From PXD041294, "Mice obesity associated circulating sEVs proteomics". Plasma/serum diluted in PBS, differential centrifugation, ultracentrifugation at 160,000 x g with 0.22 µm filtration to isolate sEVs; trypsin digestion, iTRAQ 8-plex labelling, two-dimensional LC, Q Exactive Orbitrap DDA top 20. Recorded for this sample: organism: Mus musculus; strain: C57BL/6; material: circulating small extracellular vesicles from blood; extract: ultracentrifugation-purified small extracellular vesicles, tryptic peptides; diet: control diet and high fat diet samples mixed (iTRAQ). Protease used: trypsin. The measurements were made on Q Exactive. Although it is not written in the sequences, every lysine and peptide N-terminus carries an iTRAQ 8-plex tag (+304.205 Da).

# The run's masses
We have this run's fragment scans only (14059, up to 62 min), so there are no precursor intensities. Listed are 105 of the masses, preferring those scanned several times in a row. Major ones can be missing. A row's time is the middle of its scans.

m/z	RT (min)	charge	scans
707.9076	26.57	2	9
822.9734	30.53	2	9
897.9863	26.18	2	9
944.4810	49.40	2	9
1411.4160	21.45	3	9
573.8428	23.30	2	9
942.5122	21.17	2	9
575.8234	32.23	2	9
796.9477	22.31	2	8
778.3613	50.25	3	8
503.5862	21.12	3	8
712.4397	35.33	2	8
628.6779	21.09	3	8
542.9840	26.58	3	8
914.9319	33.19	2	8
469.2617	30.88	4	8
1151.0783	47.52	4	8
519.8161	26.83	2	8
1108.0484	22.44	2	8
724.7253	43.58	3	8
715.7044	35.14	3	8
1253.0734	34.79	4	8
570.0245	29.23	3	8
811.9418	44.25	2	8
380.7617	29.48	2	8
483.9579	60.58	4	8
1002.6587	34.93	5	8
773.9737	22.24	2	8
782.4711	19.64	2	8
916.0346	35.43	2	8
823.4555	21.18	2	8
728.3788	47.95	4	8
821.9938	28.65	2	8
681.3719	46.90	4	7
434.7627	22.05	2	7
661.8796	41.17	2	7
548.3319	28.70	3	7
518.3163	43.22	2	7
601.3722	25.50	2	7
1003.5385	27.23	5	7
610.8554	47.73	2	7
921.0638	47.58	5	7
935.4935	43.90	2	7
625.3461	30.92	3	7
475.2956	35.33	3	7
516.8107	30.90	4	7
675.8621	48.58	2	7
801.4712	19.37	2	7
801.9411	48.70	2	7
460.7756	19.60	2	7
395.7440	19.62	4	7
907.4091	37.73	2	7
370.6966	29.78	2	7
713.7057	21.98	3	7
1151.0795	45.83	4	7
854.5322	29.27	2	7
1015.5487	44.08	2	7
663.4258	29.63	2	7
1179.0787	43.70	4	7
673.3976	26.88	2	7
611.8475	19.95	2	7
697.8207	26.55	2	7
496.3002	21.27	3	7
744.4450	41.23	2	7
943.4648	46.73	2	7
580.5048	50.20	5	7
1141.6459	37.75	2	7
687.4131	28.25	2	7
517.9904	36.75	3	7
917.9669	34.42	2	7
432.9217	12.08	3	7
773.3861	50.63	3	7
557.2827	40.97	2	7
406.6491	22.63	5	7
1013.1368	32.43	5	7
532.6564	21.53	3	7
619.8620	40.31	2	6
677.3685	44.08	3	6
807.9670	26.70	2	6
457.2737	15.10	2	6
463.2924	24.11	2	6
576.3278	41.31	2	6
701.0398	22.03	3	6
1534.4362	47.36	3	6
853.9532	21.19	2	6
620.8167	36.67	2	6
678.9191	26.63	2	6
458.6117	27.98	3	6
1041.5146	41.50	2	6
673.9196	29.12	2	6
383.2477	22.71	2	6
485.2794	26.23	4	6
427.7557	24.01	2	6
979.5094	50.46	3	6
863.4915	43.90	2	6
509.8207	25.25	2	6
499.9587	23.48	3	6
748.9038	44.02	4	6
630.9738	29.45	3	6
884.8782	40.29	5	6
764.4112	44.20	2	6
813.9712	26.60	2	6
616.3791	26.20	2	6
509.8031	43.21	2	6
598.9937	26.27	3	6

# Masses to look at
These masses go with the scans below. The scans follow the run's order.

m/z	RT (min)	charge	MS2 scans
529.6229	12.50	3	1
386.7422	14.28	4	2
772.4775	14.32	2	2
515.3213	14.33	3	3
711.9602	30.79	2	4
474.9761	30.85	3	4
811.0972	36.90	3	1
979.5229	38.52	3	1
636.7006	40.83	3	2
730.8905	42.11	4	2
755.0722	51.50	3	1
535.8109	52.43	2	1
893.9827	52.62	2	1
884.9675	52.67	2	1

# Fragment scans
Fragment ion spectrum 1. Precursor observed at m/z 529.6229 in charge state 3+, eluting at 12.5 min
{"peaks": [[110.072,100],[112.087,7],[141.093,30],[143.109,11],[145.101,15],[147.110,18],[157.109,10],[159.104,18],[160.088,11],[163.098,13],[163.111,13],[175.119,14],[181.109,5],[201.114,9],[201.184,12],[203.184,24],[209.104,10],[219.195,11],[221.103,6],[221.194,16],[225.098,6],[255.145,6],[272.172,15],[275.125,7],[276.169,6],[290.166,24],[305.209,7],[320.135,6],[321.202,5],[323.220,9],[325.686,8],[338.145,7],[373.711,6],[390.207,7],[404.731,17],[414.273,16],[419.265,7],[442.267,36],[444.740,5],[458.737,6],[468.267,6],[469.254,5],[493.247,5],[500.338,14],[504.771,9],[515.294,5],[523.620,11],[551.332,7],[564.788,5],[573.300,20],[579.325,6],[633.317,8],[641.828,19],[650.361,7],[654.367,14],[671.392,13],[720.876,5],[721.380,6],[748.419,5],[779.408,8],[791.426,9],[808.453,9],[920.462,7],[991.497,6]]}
Peak annotations:
175.119,y1
272.172,y2
671.392,y6
808.453,y7
404.731,y7++
469.254,y8++
504.771,y9++
573.300,y10++
442.267,b1
579.325,b2
290.166,b2++
650.361,b3
325.686,b3++
779.408,b4
390.207,b4++
458.737,b5++
157.109,y1-H2O
255.145,y2-NH3
468.267,y4-NH3
654.367,y6-NH3
791.426,y7-NH3
920.462,y8-NH3
991.497,y9-NH3
564.788,y10-NH3++
493.247,b6-H2O++
414.273,a1
551.332,a2
523.620,p-H2O+++
181.109,internal-HA-CO
209.104,internal-HA
225.098,internal-HS
320.135,internal-HAE-H2O
338.145,internal-HAE
110.072,imm(H)
112.087,imm(R-NH3)
Suggested sequence: HHAEHSVGRPR
Chance of being right: 0.99

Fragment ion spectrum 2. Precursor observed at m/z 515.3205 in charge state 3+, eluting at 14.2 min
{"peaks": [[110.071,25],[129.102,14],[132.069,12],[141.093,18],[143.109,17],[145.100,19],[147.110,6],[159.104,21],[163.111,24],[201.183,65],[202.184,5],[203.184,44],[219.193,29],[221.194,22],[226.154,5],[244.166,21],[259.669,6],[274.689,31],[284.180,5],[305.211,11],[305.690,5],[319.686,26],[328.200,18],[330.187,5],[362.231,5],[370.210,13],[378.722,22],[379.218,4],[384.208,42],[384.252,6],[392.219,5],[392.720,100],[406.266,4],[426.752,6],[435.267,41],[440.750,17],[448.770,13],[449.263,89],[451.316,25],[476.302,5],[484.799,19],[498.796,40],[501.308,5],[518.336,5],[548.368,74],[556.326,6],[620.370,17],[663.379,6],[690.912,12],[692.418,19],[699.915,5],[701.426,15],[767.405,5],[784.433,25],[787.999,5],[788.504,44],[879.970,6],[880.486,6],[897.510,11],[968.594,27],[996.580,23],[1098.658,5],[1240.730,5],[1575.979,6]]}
Peak annotations:
451.316,y1
548.368,y2
274.689,y2++
362.231,b1
518.336,b2
259.669,b2++
328.200,b3++
784.433,b4
392.720,b4++
897.510,b5
449.263,b5++
996.580,b6
498.796,b6++
501.308,b2-NH3
319.686,b3-NH3++
767.405,b4-NH3
384.208,b4-NH3++
880.486,b5-NH3
440.750,b5-NH3++
968.594,a6
110.071,imm(H)
305.211,tag ion
Suggested sequence: GRHEIVPK
Chance of being right: 0.99

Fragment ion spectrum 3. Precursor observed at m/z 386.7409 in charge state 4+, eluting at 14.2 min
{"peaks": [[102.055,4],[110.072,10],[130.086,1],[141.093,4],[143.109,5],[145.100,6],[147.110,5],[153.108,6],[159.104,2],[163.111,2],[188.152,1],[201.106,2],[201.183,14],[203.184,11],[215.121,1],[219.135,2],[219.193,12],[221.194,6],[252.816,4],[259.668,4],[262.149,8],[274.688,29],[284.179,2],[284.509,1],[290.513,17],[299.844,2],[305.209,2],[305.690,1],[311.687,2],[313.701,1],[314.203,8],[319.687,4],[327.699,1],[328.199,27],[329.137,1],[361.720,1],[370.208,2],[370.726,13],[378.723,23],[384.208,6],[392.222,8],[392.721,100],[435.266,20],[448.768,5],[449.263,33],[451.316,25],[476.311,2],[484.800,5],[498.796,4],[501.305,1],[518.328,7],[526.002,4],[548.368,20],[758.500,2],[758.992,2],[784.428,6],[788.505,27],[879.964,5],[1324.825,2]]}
The same neutral mass as scan 2, at another charge and at about the same time. The peaks in common include that scan's b3++, b4, b4++, b5++, b6++, y1, y2 and y2++.
Peak annotations:
451.316,y1
548.368,y2
274.688,y2++
518.328,b2
259.668,b2++
328.199,b3++
219.135,b3+++
784.428,b4
392.721,b4++
262.149,b4+++
449.263,b5++
299.844,b5+++
498.796,b6++
501.305,b2-NH3
319.687,b3-NH3++
384.208,b4-NH3++
102.055,imm(E)
110.072,imm(H)
305.209,tag ion
Suggested sequence: GRHEIVPK
Chance of being right: 0.95

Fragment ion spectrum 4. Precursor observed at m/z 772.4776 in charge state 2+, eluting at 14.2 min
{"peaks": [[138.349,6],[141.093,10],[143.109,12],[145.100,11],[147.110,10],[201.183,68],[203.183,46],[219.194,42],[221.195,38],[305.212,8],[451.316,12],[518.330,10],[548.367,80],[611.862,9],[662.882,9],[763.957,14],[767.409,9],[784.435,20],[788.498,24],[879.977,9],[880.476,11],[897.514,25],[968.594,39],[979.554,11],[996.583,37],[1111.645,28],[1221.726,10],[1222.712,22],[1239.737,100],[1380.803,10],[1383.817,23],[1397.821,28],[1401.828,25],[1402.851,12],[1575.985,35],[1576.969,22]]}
Same neutral mass as scan 2, in a different charge state and at about the same time. The peaks in common include that scan's b2, b4, b5, b6, y1 and y2.
Peak annotations:
451.316,y1
548.367,y2
518.330,b2
784.435,b4
897.514,b5
996.583,b6
767.409,b4-NH3
979.554,b6-NH3
968.594,a6
763.957,p-NH3++
305.212,tag ion
Suggested sequence: GRHEIVPK
Chance of being right: 0.98

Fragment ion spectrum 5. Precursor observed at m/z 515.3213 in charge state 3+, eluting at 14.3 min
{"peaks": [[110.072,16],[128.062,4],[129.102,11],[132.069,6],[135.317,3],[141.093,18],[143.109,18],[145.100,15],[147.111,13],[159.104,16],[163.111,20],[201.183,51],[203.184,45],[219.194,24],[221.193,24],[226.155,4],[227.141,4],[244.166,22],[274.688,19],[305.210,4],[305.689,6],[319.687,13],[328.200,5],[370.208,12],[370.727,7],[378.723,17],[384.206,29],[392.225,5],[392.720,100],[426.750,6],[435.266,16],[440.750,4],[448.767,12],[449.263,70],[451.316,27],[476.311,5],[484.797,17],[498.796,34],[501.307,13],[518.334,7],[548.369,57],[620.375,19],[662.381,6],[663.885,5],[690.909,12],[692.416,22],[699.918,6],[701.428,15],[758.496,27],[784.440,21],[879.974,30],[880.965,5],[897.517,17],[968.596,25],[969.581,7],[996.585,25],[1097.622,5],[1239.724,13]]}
The same neutral mass as scan 4, at another charge and at about the same time. Shared peaks include scan 4's b2, b4, b5, b6, y1 and y2.
Peak annotations:
451.316,y1
548.369,y2
274.688,y2++
518.334,b2
328.200,b3++
784.440,b4
392.720,b4++
897.517,b5
449.263,b5++
996.585,b6
498.796,b6++
501.307,b2-NH3
319.687,b3-NH3++
384.206,b4-NH3++
440.750,b5-NH3++
968.596,a6
110.072,imm(H)
305.210,tag ion
Suggested sequence: GRHEIVPK
Chance of being right: 0.99

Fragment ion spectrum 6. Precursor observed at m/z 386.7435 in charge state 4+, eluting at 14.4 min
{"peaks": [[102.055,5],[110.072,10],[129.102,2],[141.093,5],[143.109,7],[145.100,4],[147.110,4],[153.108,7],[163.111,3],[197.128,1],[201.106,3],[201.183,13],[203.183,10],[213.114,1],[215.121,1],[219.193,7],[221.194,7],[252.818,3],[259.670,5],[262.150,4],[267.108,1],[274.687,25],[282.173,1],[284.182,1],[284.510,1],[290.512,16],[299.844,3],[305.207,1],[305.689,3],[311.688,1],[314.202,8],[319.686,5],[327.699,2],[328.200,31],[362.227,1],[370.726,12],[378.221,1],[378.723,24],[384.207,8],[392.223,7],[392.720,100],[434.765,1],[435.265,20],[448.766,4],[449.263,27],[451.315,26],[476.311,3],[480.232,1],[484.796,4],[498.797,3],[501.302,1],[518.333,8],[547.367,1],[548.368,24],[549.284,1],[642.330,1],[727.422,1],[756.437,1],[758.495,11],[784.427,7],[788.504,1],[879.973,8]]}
The same neutral mass as scan 5, in a different charge state and at about the same time. The peaks in common include that scan's b3++, b4, b4++, b5++, b6++, y1, y2 and y2++.
Peak annotations:
451.315,y1
548.368,y2
274.687,y2++
518.333,b2
259.670,b2++
328.200,b3++
784.427,b4
392.720,b4++
262.150,b4+++
449.263,b5++
299.844,b5+++
498.797,b6++
501.302,b2-NH3
319.686,b3-NH3++
384.207,b4-NH3++
756.437,a4
197.128,internal-VP
267.108,internal-HE
102.055,imm(E)
110.072,imm(H)
Suggested sequence: GRHEIVPK
Chance of being right: 0.99

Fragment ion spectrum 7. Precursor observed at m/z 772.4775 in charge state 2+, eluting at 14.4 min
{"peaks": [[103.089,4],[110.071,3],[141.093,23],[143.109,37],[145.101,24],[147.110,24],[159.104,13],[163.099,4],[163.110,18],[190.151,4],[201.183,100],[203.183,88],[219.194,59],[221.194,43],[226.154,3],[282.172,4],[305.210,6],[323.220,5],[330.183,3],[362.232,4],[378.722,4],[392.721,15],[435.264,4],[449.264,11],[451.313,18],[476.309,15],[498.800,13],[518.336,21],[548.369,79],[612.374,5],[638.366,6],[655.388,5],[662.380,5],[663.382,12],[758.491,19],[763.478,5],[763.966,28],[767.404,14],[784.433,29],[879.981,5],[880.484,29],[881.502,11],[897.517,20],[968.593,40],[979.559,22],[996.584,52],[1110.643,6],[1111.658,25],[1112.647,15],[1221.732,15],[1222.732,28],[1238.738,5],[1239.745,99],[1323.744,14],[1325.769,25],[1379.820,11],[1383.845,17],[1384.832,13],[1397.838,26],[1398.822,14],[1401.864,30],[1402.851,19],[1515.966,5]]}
Same precursor as scan 4 and at about the same time. Shared peaks include that scan's b2, b4, b5, b6, y1 and y2.
Peak annotations:
451.313,y1
548.369,y2
362.232,b1
518.336,b2
655.388,b3
784.433,b4
392.721,b4++
897.517,b5
449.264,b5++
996.584,b6
498.800,b6++
638.366,b3-NH3
767.404,b4-NH3
880.484,b5-NH3
979.559,b6-NH3
968.593,a6
763.478,p-H2O++
763.966,p-NH3++
110.071,imm(H)
305.210,tag ion
Suggested sequence: GRHEIVPK
Chance of being right: 0.99

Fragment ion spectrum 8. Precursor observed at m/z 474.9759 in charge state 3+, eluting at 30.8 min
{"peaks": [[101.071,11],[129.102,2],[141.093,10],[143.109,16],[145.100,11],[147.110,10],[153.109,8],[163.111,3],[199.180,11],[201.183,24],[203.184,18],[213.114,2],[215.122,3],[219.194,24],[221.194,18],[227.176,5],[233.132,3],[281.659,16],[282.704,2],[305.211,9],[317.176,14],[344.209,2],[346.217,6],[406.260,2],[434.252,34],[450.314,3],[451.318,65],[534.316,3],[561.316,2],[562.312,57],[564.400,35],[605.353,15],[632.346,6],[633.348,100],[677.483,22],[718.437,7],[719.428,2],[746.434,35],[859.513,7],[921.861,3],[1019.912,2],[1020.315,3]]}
Peak annotations:
451.318,y1
564.400,y2
282.704,y2++
677.483,y3
434.252,b1
562.312,b2
633.348,b3
746.434,b4
859.513,b5
406.260,a1
534.316,a2
605.353,a3
718.437,a4
199.180,internal-IL-CO
227.176,internal-IL
101.071,imm(Q)
305.211,tag ion
Suggested sequence: EQAILLK
Chance of being right: 0.98

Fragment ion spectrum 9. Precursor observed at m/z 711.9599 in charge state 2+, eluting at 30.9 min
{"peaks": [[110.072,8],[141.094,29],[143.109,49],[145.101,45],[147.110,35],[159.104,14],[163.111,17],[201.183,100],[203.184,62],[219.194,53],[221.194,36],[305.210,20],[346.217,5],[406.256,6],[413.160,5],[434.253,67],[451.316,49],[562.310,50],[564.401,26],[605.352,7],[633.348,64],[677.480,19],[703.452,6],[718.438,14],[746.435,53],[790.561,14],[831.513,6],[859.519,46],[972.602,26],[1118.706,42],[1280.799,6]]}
The same neutral mass as scan 8, in a different charge state and at about the same time. The peaks in common include scan 8's b1, b2, b3, b4, b5, y1, y2 and y3.
Peak annotations:
451.316,y1
564.401,y2
677.480,y3
790.561,y4
434.253,b1
562.310,b2
633.348,b3
746.435,b4
859.519,b5
972.602,b6
406.256,a1
605.352,a3
718.438,a4
703.452,p-NH3++
305.210,tag ion
Suggested sequence: EQAILLK
Chance of being right: 0.98

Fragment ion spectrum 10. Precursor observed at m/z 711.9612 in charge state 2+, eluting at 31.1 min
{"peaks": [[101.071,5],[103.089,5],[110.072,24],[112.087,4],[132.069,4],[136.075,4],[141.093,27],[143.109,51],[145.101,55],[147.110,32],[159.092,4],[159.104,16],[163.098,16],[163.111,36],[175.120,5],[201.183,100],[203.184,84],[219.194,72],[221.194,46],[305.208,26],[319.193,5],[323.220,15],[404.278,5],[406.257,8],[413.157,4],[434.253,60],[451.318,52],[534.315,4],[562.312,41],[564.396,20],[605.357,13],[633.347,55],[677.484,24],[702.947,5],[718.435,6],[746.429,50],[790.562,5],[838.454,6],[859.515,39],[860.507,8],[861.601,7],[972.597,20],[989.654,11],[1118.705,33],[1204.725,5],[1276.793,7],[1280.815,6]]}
The same neutral mass as scan 8, at another charge and at about the same time. Recurring here: that scan's b1, b2, b3, b4, b5, y1, y2 and y3.
Peak annotations:
451.318,y1
564.396,y2
677.484,y3
790.562,y4
861.601,y5
989.654,y6
434.253,b1
562.312,b2
633.347,b3
746.429,b4
859.515,b5
972.597,b6
406.257,a1
534.315,a2
605.357,a3
718.435,a4
702.947,p-H2O++
101.071,imm(Q)
Suggested sequence: EQAILLK
Chance of being right: 0.98

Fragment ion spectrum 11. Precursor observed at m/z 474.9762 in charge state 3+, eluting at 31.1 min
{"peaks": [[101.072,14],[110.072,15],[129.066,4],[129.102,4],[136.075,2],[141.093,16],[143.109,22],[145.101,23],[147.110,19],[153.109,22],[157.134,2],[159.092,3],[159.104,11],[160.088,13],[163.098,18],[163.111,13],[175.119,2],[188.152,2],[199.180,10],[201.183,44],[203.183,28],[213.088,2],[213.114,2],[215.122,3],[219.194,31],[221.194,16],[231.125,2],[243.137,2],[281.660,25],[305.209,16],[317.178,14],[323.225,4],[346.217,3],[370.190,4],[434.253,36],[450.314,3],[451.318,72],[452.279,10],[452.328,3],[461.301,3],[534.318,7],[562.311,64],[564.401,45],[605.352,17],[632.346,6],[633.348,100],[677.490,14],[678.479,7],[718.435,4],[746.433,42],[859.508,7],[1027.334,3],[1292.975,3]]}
Same precursor as scan 8 and at about the same time. The peaks in common include scan 8's b1, b2, b3, b4, b5, y1, y2 and y3.
Peak annotations:
451.318,y1
564.401,y2
677.490,y3
434.253,b1
562.311,b2
633.348,b3
746.433,b4
859.508,b5
534.318,a2
605.352,a3
718.435,a4
101.072,imm(Q)
305.209,tag ion
Suggested sequence: EQAILLK
Chance of being right: 0.98

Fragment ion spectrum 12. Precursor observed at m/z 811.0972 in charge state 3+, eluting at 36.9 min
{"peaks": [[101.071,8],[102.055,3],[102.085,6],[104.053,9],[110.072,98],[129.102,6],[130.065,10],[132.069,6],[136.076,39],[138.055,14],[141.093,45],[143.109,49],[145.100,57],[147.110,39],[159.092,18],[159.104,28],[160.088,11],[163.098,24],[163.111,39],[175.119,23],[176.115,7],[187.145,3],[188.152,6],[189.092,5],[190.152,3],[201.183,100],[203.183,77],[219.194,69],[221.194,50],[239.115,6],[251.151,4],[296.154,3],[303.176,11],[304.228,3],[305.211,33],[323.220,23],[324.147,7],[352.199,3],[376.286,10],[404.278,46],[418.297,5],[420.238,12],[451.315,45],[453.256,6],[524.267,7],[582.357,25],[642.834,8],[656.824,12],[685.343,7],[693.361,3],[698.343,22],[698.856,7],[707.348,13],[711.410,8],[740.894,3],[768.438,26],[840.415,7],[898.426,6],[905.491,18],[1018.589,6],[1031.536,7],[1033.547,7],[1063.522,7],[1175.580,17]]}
Peak annotations:
451.315,y1
582.357,y2
768.438,y3
905.491,y4
453.256,y4++
1018.589,y5
404.278,b1
1175.580,b8
656.824,b9++
707.348,b10++
698.343,b10-H2O++
376.286,a1
352.199,internal-HTI
104.053,imm(M)
110.072,imm(H)
136.076,imm(Y)
159.092,imm(W)
305.211,tag ion
Suggested sequence: VSGYTFTDHTIHWMK
Chance of being right: 0.99

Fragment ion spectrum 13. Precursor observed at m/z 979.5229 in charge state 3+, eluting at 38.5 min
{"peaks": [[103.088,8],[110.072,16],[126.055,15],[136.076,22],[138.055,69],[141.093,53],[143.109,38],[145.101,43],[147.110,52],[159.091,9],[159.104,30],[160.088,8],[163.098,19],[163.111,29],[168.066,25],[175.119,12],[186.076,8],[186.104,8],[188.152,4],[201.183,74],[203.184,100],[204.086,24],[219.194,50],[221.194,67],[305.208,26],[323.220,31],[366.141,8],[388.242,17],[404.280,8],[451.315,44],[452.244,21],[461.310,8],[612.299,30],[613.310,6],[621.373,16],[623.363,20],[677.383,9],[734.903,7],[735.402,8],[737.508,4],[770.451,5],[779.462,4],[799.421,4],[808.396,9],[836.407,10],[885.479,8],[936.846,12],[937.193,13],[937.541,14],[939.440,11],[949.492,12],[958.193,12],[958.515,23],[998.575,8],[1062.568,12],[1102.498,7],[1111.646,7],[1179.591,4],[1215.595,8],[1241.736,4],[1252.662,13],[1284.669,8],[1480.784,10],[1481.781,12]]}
Peak annotations:
451.315,y1
623.363,y3
1241.736,y5
621.373,y5++
452.244,b1
836.407,b5
949.492,b6
1062.568,b7
998.575,b7-CH4SO
159.091,imm(W)
305.208,tag ion
Suggested sequence: M[Oxidation]GPTELLIEM[Oxidation]EDWKGDK
Chance of being right: 0.90

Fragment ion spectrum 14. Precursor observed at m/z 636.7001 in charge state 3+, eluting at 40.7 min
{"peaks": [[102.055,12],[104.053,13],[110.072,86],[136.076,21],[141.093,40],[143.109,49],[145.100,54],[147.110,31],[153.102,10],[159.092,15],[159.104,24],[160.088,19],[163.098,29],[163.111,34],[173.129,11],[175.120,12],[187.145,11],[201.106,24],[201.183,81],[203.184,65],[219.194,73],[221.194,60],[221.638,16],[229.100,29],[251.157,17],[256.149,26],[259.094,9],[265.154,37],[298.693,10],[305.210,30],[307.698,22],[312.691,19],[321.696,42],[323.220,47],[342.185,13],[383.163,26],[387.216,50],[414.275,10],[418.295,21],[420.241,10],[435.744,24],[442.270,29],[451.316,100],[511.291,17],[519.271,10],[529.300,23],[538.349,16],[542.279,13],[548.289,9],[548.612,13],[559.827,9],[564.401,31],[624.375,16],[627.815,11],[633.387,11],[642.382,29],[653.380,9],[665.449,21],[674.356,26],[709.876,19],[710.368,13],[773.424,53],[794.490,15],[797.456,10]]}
Peak annotations:
451.316,y1
564.401,y2
665.449,y3
794.490,y4
442.270,b1
221.638,b1++
529.300,b2
265.154,b2++
642.382,b3
321.696,b3++
773.424,b4
387.216,b4++
435.744,b5++
559.827,y7-NH3++
511.291,b2-H2O
256.149,b2-H2O++
624.375,b3-H2O
312.691,b3-H2O++
414.275,a1
342.185,internal-LMP
102.055,imm(E)
104.053,imm(M)
110.072,imm(H)
305.210,tag ion
Suggested sequence: HSLMPMLETLK
Chance of being right: 0.99

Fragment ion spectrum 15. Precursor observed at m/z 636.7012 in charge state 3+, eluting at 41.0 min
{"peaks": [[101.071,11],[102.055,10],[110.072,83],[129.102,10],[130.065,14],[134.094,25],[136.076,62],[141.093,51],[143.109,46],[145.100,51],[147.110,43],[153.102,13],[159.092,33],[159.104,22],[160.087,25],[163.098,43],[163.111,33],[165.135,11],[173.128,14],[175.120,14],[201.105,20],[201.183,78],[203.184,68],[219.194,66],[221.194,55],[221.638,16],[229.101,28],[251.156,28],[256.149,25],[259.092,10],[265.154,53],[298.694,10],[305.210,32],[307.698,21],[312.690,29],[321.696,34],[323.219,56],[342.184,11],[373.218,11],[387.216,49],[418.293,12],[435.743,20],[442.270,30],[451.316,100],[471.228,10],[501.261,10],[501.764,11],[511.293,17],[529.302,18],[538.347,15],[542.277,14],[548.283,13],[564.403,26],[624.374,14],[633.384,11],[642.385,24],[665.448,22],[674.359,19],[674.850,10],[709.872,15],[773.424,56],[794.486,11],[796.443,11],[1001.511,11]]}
The same precursor as scan 14 and at about the same time. Shared peaks include that scan's b3++, b4, b4++, b5++, y1, y2, y3 and y4.
Peak annotations:
451.316,y1
564.403,y2
665.448,y3
794.486,y4
442.270,b1
221.638,b1++
529.302,b2
265.154,b2++
642.385,b3
321.696,b3++
773.424,b4
387.216,b4++
435.743,b5++
1001.511,b6
501.261,b6++
511.293,b2-H2O
256.149,b2-H2O++
624.374,b3-H2O
312.690,b3-H2O++
342.184,internal-LMP
471.228,internal-PMLE
102.055,imm(E)
110.072,imm(H)
305.210,tag ion
501.764,b6++ iso1
Suggested sequence: HSLMPMLETLK
Chance of being right: 0.99

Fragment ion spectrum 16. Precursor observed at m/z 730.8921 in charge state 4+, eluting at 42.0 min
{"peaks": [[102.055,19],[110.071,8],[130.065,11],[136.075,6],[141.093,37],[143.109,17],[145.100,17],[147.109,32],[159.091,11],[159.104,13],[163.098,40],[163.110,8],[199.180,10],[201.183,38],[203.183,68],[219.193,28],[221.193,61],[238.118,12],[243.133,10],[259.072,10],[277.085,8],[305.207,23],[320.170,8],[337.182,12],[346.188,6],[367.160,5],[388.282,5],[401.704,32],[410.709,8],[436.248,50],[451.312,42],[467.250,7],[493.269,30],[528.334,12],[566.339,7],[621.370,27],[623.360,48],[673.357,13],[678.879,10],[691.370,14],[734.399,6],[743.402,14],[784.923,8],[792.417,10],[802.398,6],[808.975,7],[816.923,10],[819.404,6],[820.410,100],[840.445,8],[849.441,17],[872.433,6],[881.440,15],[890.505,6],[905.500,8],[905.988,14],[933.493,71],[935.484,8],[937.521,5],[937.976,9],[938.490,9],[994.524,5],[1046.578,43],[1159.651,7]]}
Compared with scan 13, this peptide measures about 16.01 Da lighter. Recurring here: that scan's y1, y3 and y5++. Moved by the same mass: that scan's b1 to 436.248, b5 to 820.410, b6 to 933.493, b7 to 1046.578.
Peak annotations:
451.312,y1
566.339,y2
623.360,y3
528.334,y4++
621.370,y5++
678.879,y6++
743.402,y7++
816.923,y8++
881.440,y9++
937.976,y10++
994.524,y11++
436.248,b1
493.269,b2
691.370,b4
820.410,b5
933.493,b6
1046.578,b7
1159.651,b8
734.399,y7-H2O++
784.923,y8-CH4SO++
849.441,y9-CH4SO++
872.433,y9-H2O++
905.988,y10-CH4SO++
673.357,b4-H2O
802.398,b5-H2O
792.417,a5
905.500,a6
243.133,internal-EL
102.055,imm(E)
159.091,imm(W)
305.207,tag ion
Suggested sequence: MGPTELLIEM[Oxidation]EDWKGDK
Chance of being right: 0.99

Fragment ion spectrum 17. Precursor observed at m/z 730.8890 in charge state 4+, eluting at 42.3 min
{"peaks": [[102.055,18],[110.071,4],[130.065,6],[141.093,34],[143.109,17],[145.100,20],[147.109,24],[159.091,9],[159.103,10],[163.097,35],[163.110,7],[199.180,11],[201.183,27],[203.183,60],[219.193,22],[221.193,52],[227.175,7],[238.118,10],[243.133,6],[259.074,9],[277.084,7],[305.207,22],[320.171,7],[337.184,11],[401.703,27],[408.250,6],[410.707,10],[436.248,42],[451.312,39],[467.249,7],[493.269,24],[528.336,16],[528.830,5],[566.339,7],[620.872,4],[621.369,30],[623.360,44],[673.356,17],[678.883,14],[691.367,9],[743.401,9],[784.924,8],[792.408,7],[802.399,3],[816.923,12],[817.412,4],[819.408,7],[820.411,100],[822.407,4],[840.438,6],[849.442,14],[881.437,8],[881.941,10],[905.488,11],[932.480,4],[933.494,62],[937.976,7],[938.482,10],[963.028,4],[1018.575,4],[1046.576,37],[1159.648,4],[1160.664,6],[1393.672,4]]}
The same precursor as scan 16 and at about the same time. The peaks in common include scan 16's y3, y4++, y5++, y6++, y7++, y8++, y9++ and y10++.
Peak annotations:
451.312,y1
566.339,y2
623.360,y3
528.336,y4++
621.369,y5++
678.883,y6++
743.401,y7++
816.923,y8++
881.437,y9++
937.976,y10++
436.248,b1
493.269,b2
691.367,b4
820.411,b5
933.494,b6
1046.576,b7
1159.648,b8
784.924,y8-CH4SO++
849.442,y9-CH4SO++
673.356,b4-H2O
802.399,b5-H2O
408.250,a1
792.408,a5
1018.575,a7
199.180,internal-LL-CO
227.175,internal-LL
243.133,internal-EL
259.074,internal-EM[Oxidation]-H2O
277.084,internal-EM[Oxidation]
102.055,imm(E)
159.091,imm(W)
305.207,tag ion
881.941,y9++ iso1
938.482,y10++ iso1
Suggested sequence: MGPTELLIEM[Oxidation]EDWKGDK
Chance of being right: 0.99

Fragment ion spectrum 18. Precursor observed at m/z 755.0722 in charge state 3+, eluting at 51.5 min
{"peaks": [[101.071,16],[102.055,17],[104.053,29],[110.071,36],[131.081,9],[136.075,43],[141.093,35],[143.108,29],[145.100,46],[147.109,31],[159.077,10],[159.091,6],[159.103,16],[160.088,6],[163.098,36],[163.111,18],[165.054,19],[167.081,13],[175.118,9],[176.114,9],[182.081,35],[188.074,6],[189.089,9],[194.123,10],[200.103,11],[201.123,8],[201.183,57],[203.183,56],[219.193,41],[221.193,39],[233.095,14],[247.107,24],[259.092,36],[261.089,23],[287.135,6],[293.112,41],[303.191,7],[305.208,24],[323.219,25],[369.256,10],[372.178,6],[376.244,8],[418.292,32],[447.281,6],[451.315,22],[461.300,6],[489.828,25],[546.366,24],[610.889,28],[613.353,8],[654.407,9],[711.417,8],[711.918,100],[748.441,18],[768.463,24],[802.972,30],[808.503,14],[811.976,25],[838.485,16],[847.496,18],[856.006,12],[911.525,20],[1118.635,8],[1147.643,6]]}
Peak annotations:
182.081,y1
418.292,b1
489.828,b3++
546.366,b4++
610.889,b5++
654.407,b6++
711.918,b7++
768.463,b8++
811.976,b9++
847.496,b10++
911.525,b11++
293.112,y2-H2O
802.972,b9-H2O++
838.485,b10-H2O++
287.135,internal-SAQ
101.071,imm(Q)
102.055,imm(E)
104.053,imm(M)
136.075,imm(Y)
305.208,tag ion
Suggested sequence: IQKLESDISAQMEY
Chance of being right: 0.99

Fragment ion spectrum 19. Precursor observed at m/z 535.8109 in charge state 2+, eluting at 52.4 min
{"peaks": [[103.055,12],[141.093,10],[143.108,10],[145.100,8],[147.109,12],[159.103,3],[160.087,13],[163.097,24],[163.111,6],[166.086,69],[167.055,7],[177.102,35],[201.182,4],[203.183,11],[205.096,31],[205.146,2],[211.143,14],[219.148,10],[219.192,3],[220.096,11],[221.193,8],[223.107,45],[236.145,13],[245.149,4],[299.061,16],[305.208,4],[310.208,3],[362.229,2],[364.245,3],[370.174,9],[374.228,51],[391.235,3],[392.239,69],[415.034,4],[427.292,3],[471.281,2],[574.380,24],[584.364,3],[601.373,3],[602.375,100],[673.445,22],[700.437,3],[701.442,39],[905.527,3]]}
Peak annotations:
166.086,y1
223.107,y2
370.174,y3
392.239,b1
602.375,b3
701.442,b4
905.527,b6
205.096,y2-H2O
471.281,b2-H2O
584.364,b3-H2O
364.245,a1
574.380,a3
673.445,a4
211.143,internal-PL
310.208,internal-PLV
305.208,tag ion
Suggested sequence: SPLVFGF
Chance of being right: 0.98

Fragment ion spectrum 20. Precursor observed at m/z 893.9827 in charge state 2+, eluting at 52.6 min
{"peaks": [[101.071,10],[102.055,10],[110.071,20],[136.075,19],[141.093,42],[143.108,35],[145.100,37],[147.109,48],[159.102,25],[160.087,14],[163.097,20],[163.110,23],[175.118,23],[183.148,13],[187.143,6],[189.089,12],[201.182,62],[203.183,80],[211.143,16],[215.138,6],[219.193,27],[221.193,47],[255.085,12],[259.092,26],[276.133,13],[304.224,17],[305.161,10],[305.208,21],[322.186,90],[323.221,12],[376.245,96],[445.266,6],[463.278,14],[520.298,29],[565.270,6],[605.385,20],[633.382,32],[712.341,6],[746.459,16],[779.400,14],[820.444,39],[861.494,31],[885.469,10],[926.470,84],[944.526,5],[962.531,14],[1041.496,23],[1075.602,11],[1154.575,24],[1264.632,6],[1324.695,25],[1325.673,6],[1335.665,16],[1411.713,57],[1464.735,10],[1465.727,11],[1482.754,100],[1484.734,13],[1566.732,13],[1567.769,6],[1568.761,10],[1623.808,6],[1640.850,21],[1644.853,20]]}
Peak annotations:
322.186,y2
565.270,y4
712.341,y5
926.470,y7
1041.496,y8
1154.575,y9
1324.695,y11
1411.713,y12
376.245,b1
463.278,b2
520.298,b3
633.382,b4
746.459,b5
861.494,b6
962.531,b7
1075.602,b8
305.161,y2-NH3
445.266,b2-H2O
944.526,b7-H2O
605.385,a4
885.469,p-NH3++
101.071,imm(Q)
305.208,tag ion
Suggested sequence: ASGIIDTLFQDRF
Chance of being right: 0.99

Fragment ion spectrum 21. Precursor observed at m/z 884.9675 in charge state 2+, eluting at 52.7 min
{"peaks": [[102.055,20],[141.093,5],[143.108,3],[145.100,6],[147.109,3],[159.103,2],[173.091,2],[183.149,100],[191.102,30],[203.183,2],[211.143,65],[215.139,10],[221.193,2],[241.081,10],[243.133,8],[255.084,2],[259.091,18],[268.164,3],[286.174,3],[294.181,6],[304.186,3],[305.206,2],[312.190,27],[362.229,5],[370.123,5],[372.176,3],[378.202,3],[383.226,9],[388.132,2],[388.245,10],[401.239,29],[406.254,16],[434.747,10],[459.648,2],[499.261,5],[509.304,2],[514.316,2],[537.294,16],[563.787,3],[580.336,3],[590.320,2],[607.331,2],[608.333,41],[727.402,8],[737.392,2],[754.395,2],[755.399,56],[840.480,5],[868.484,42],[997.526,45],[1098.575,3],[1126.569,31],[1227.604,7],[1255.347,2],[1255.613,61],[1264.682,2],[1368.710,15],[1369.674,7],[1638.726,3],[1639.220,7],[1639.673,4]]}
Peak annotations:
191.102,y2
304.186,y3
401.239,y4
514.316,y5
406.254,b1
537.294,b2
608.333,b3
755.399,b4
868.484,b5
997.526,b6
1126.569,b7
1255.613,b8
1368.710,b9
173.091,y2-H2O
286.174,y3-H2O
383.226,y4-H2O
754.395,y7-H2O
590.320,b3-H2O
737.392,b4-H2O
509.304,a2
580.336,a3
727.402,a4
1098.575,a7
183.149,internal-LP-CO
211.143,internal-LP
215.139,internal-IT
241.081,internal-EE-H2O
243.133,internal-LE
259.091,internal-EE
294.181,internal-PIT-H2O
312.190,internal-PIT
370.123,internal-EEE-H2O
372.176,internal-LEE
388.132,internal-EEE
102.055,imm(E)
Suggested sequence: TMAFLEEELPITA
Chance of being right: 0.99

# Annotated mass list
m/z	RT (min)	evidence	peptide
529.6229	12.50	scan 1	HHAEHSVGRPR
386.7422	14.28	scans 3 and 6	GRHEIVPK
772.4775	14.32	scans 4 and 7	GRHEIVPK
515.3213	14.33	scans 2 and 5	GRHEIVPK
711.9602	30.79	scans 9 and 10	EQAILLK
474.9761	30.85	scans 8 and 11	EQAILLK
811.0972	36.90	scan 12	VSGYTFTDHTIHWMK
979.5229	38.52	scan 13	M[Oxidation]GPTELLIEM[Oxidation]EDWKGDK
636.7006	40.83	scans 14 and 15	HSLMPMLETLK
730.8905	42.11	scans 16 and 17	MGPTELLIEM[Oxidation]EDWKGDK
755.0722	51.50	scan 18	IQKLESDISAQMEY
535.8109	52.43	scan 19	SPLVFGF
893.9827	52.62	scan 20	ASGIIDTLFQDRF
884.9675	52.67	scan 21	TMAFLEEELPITA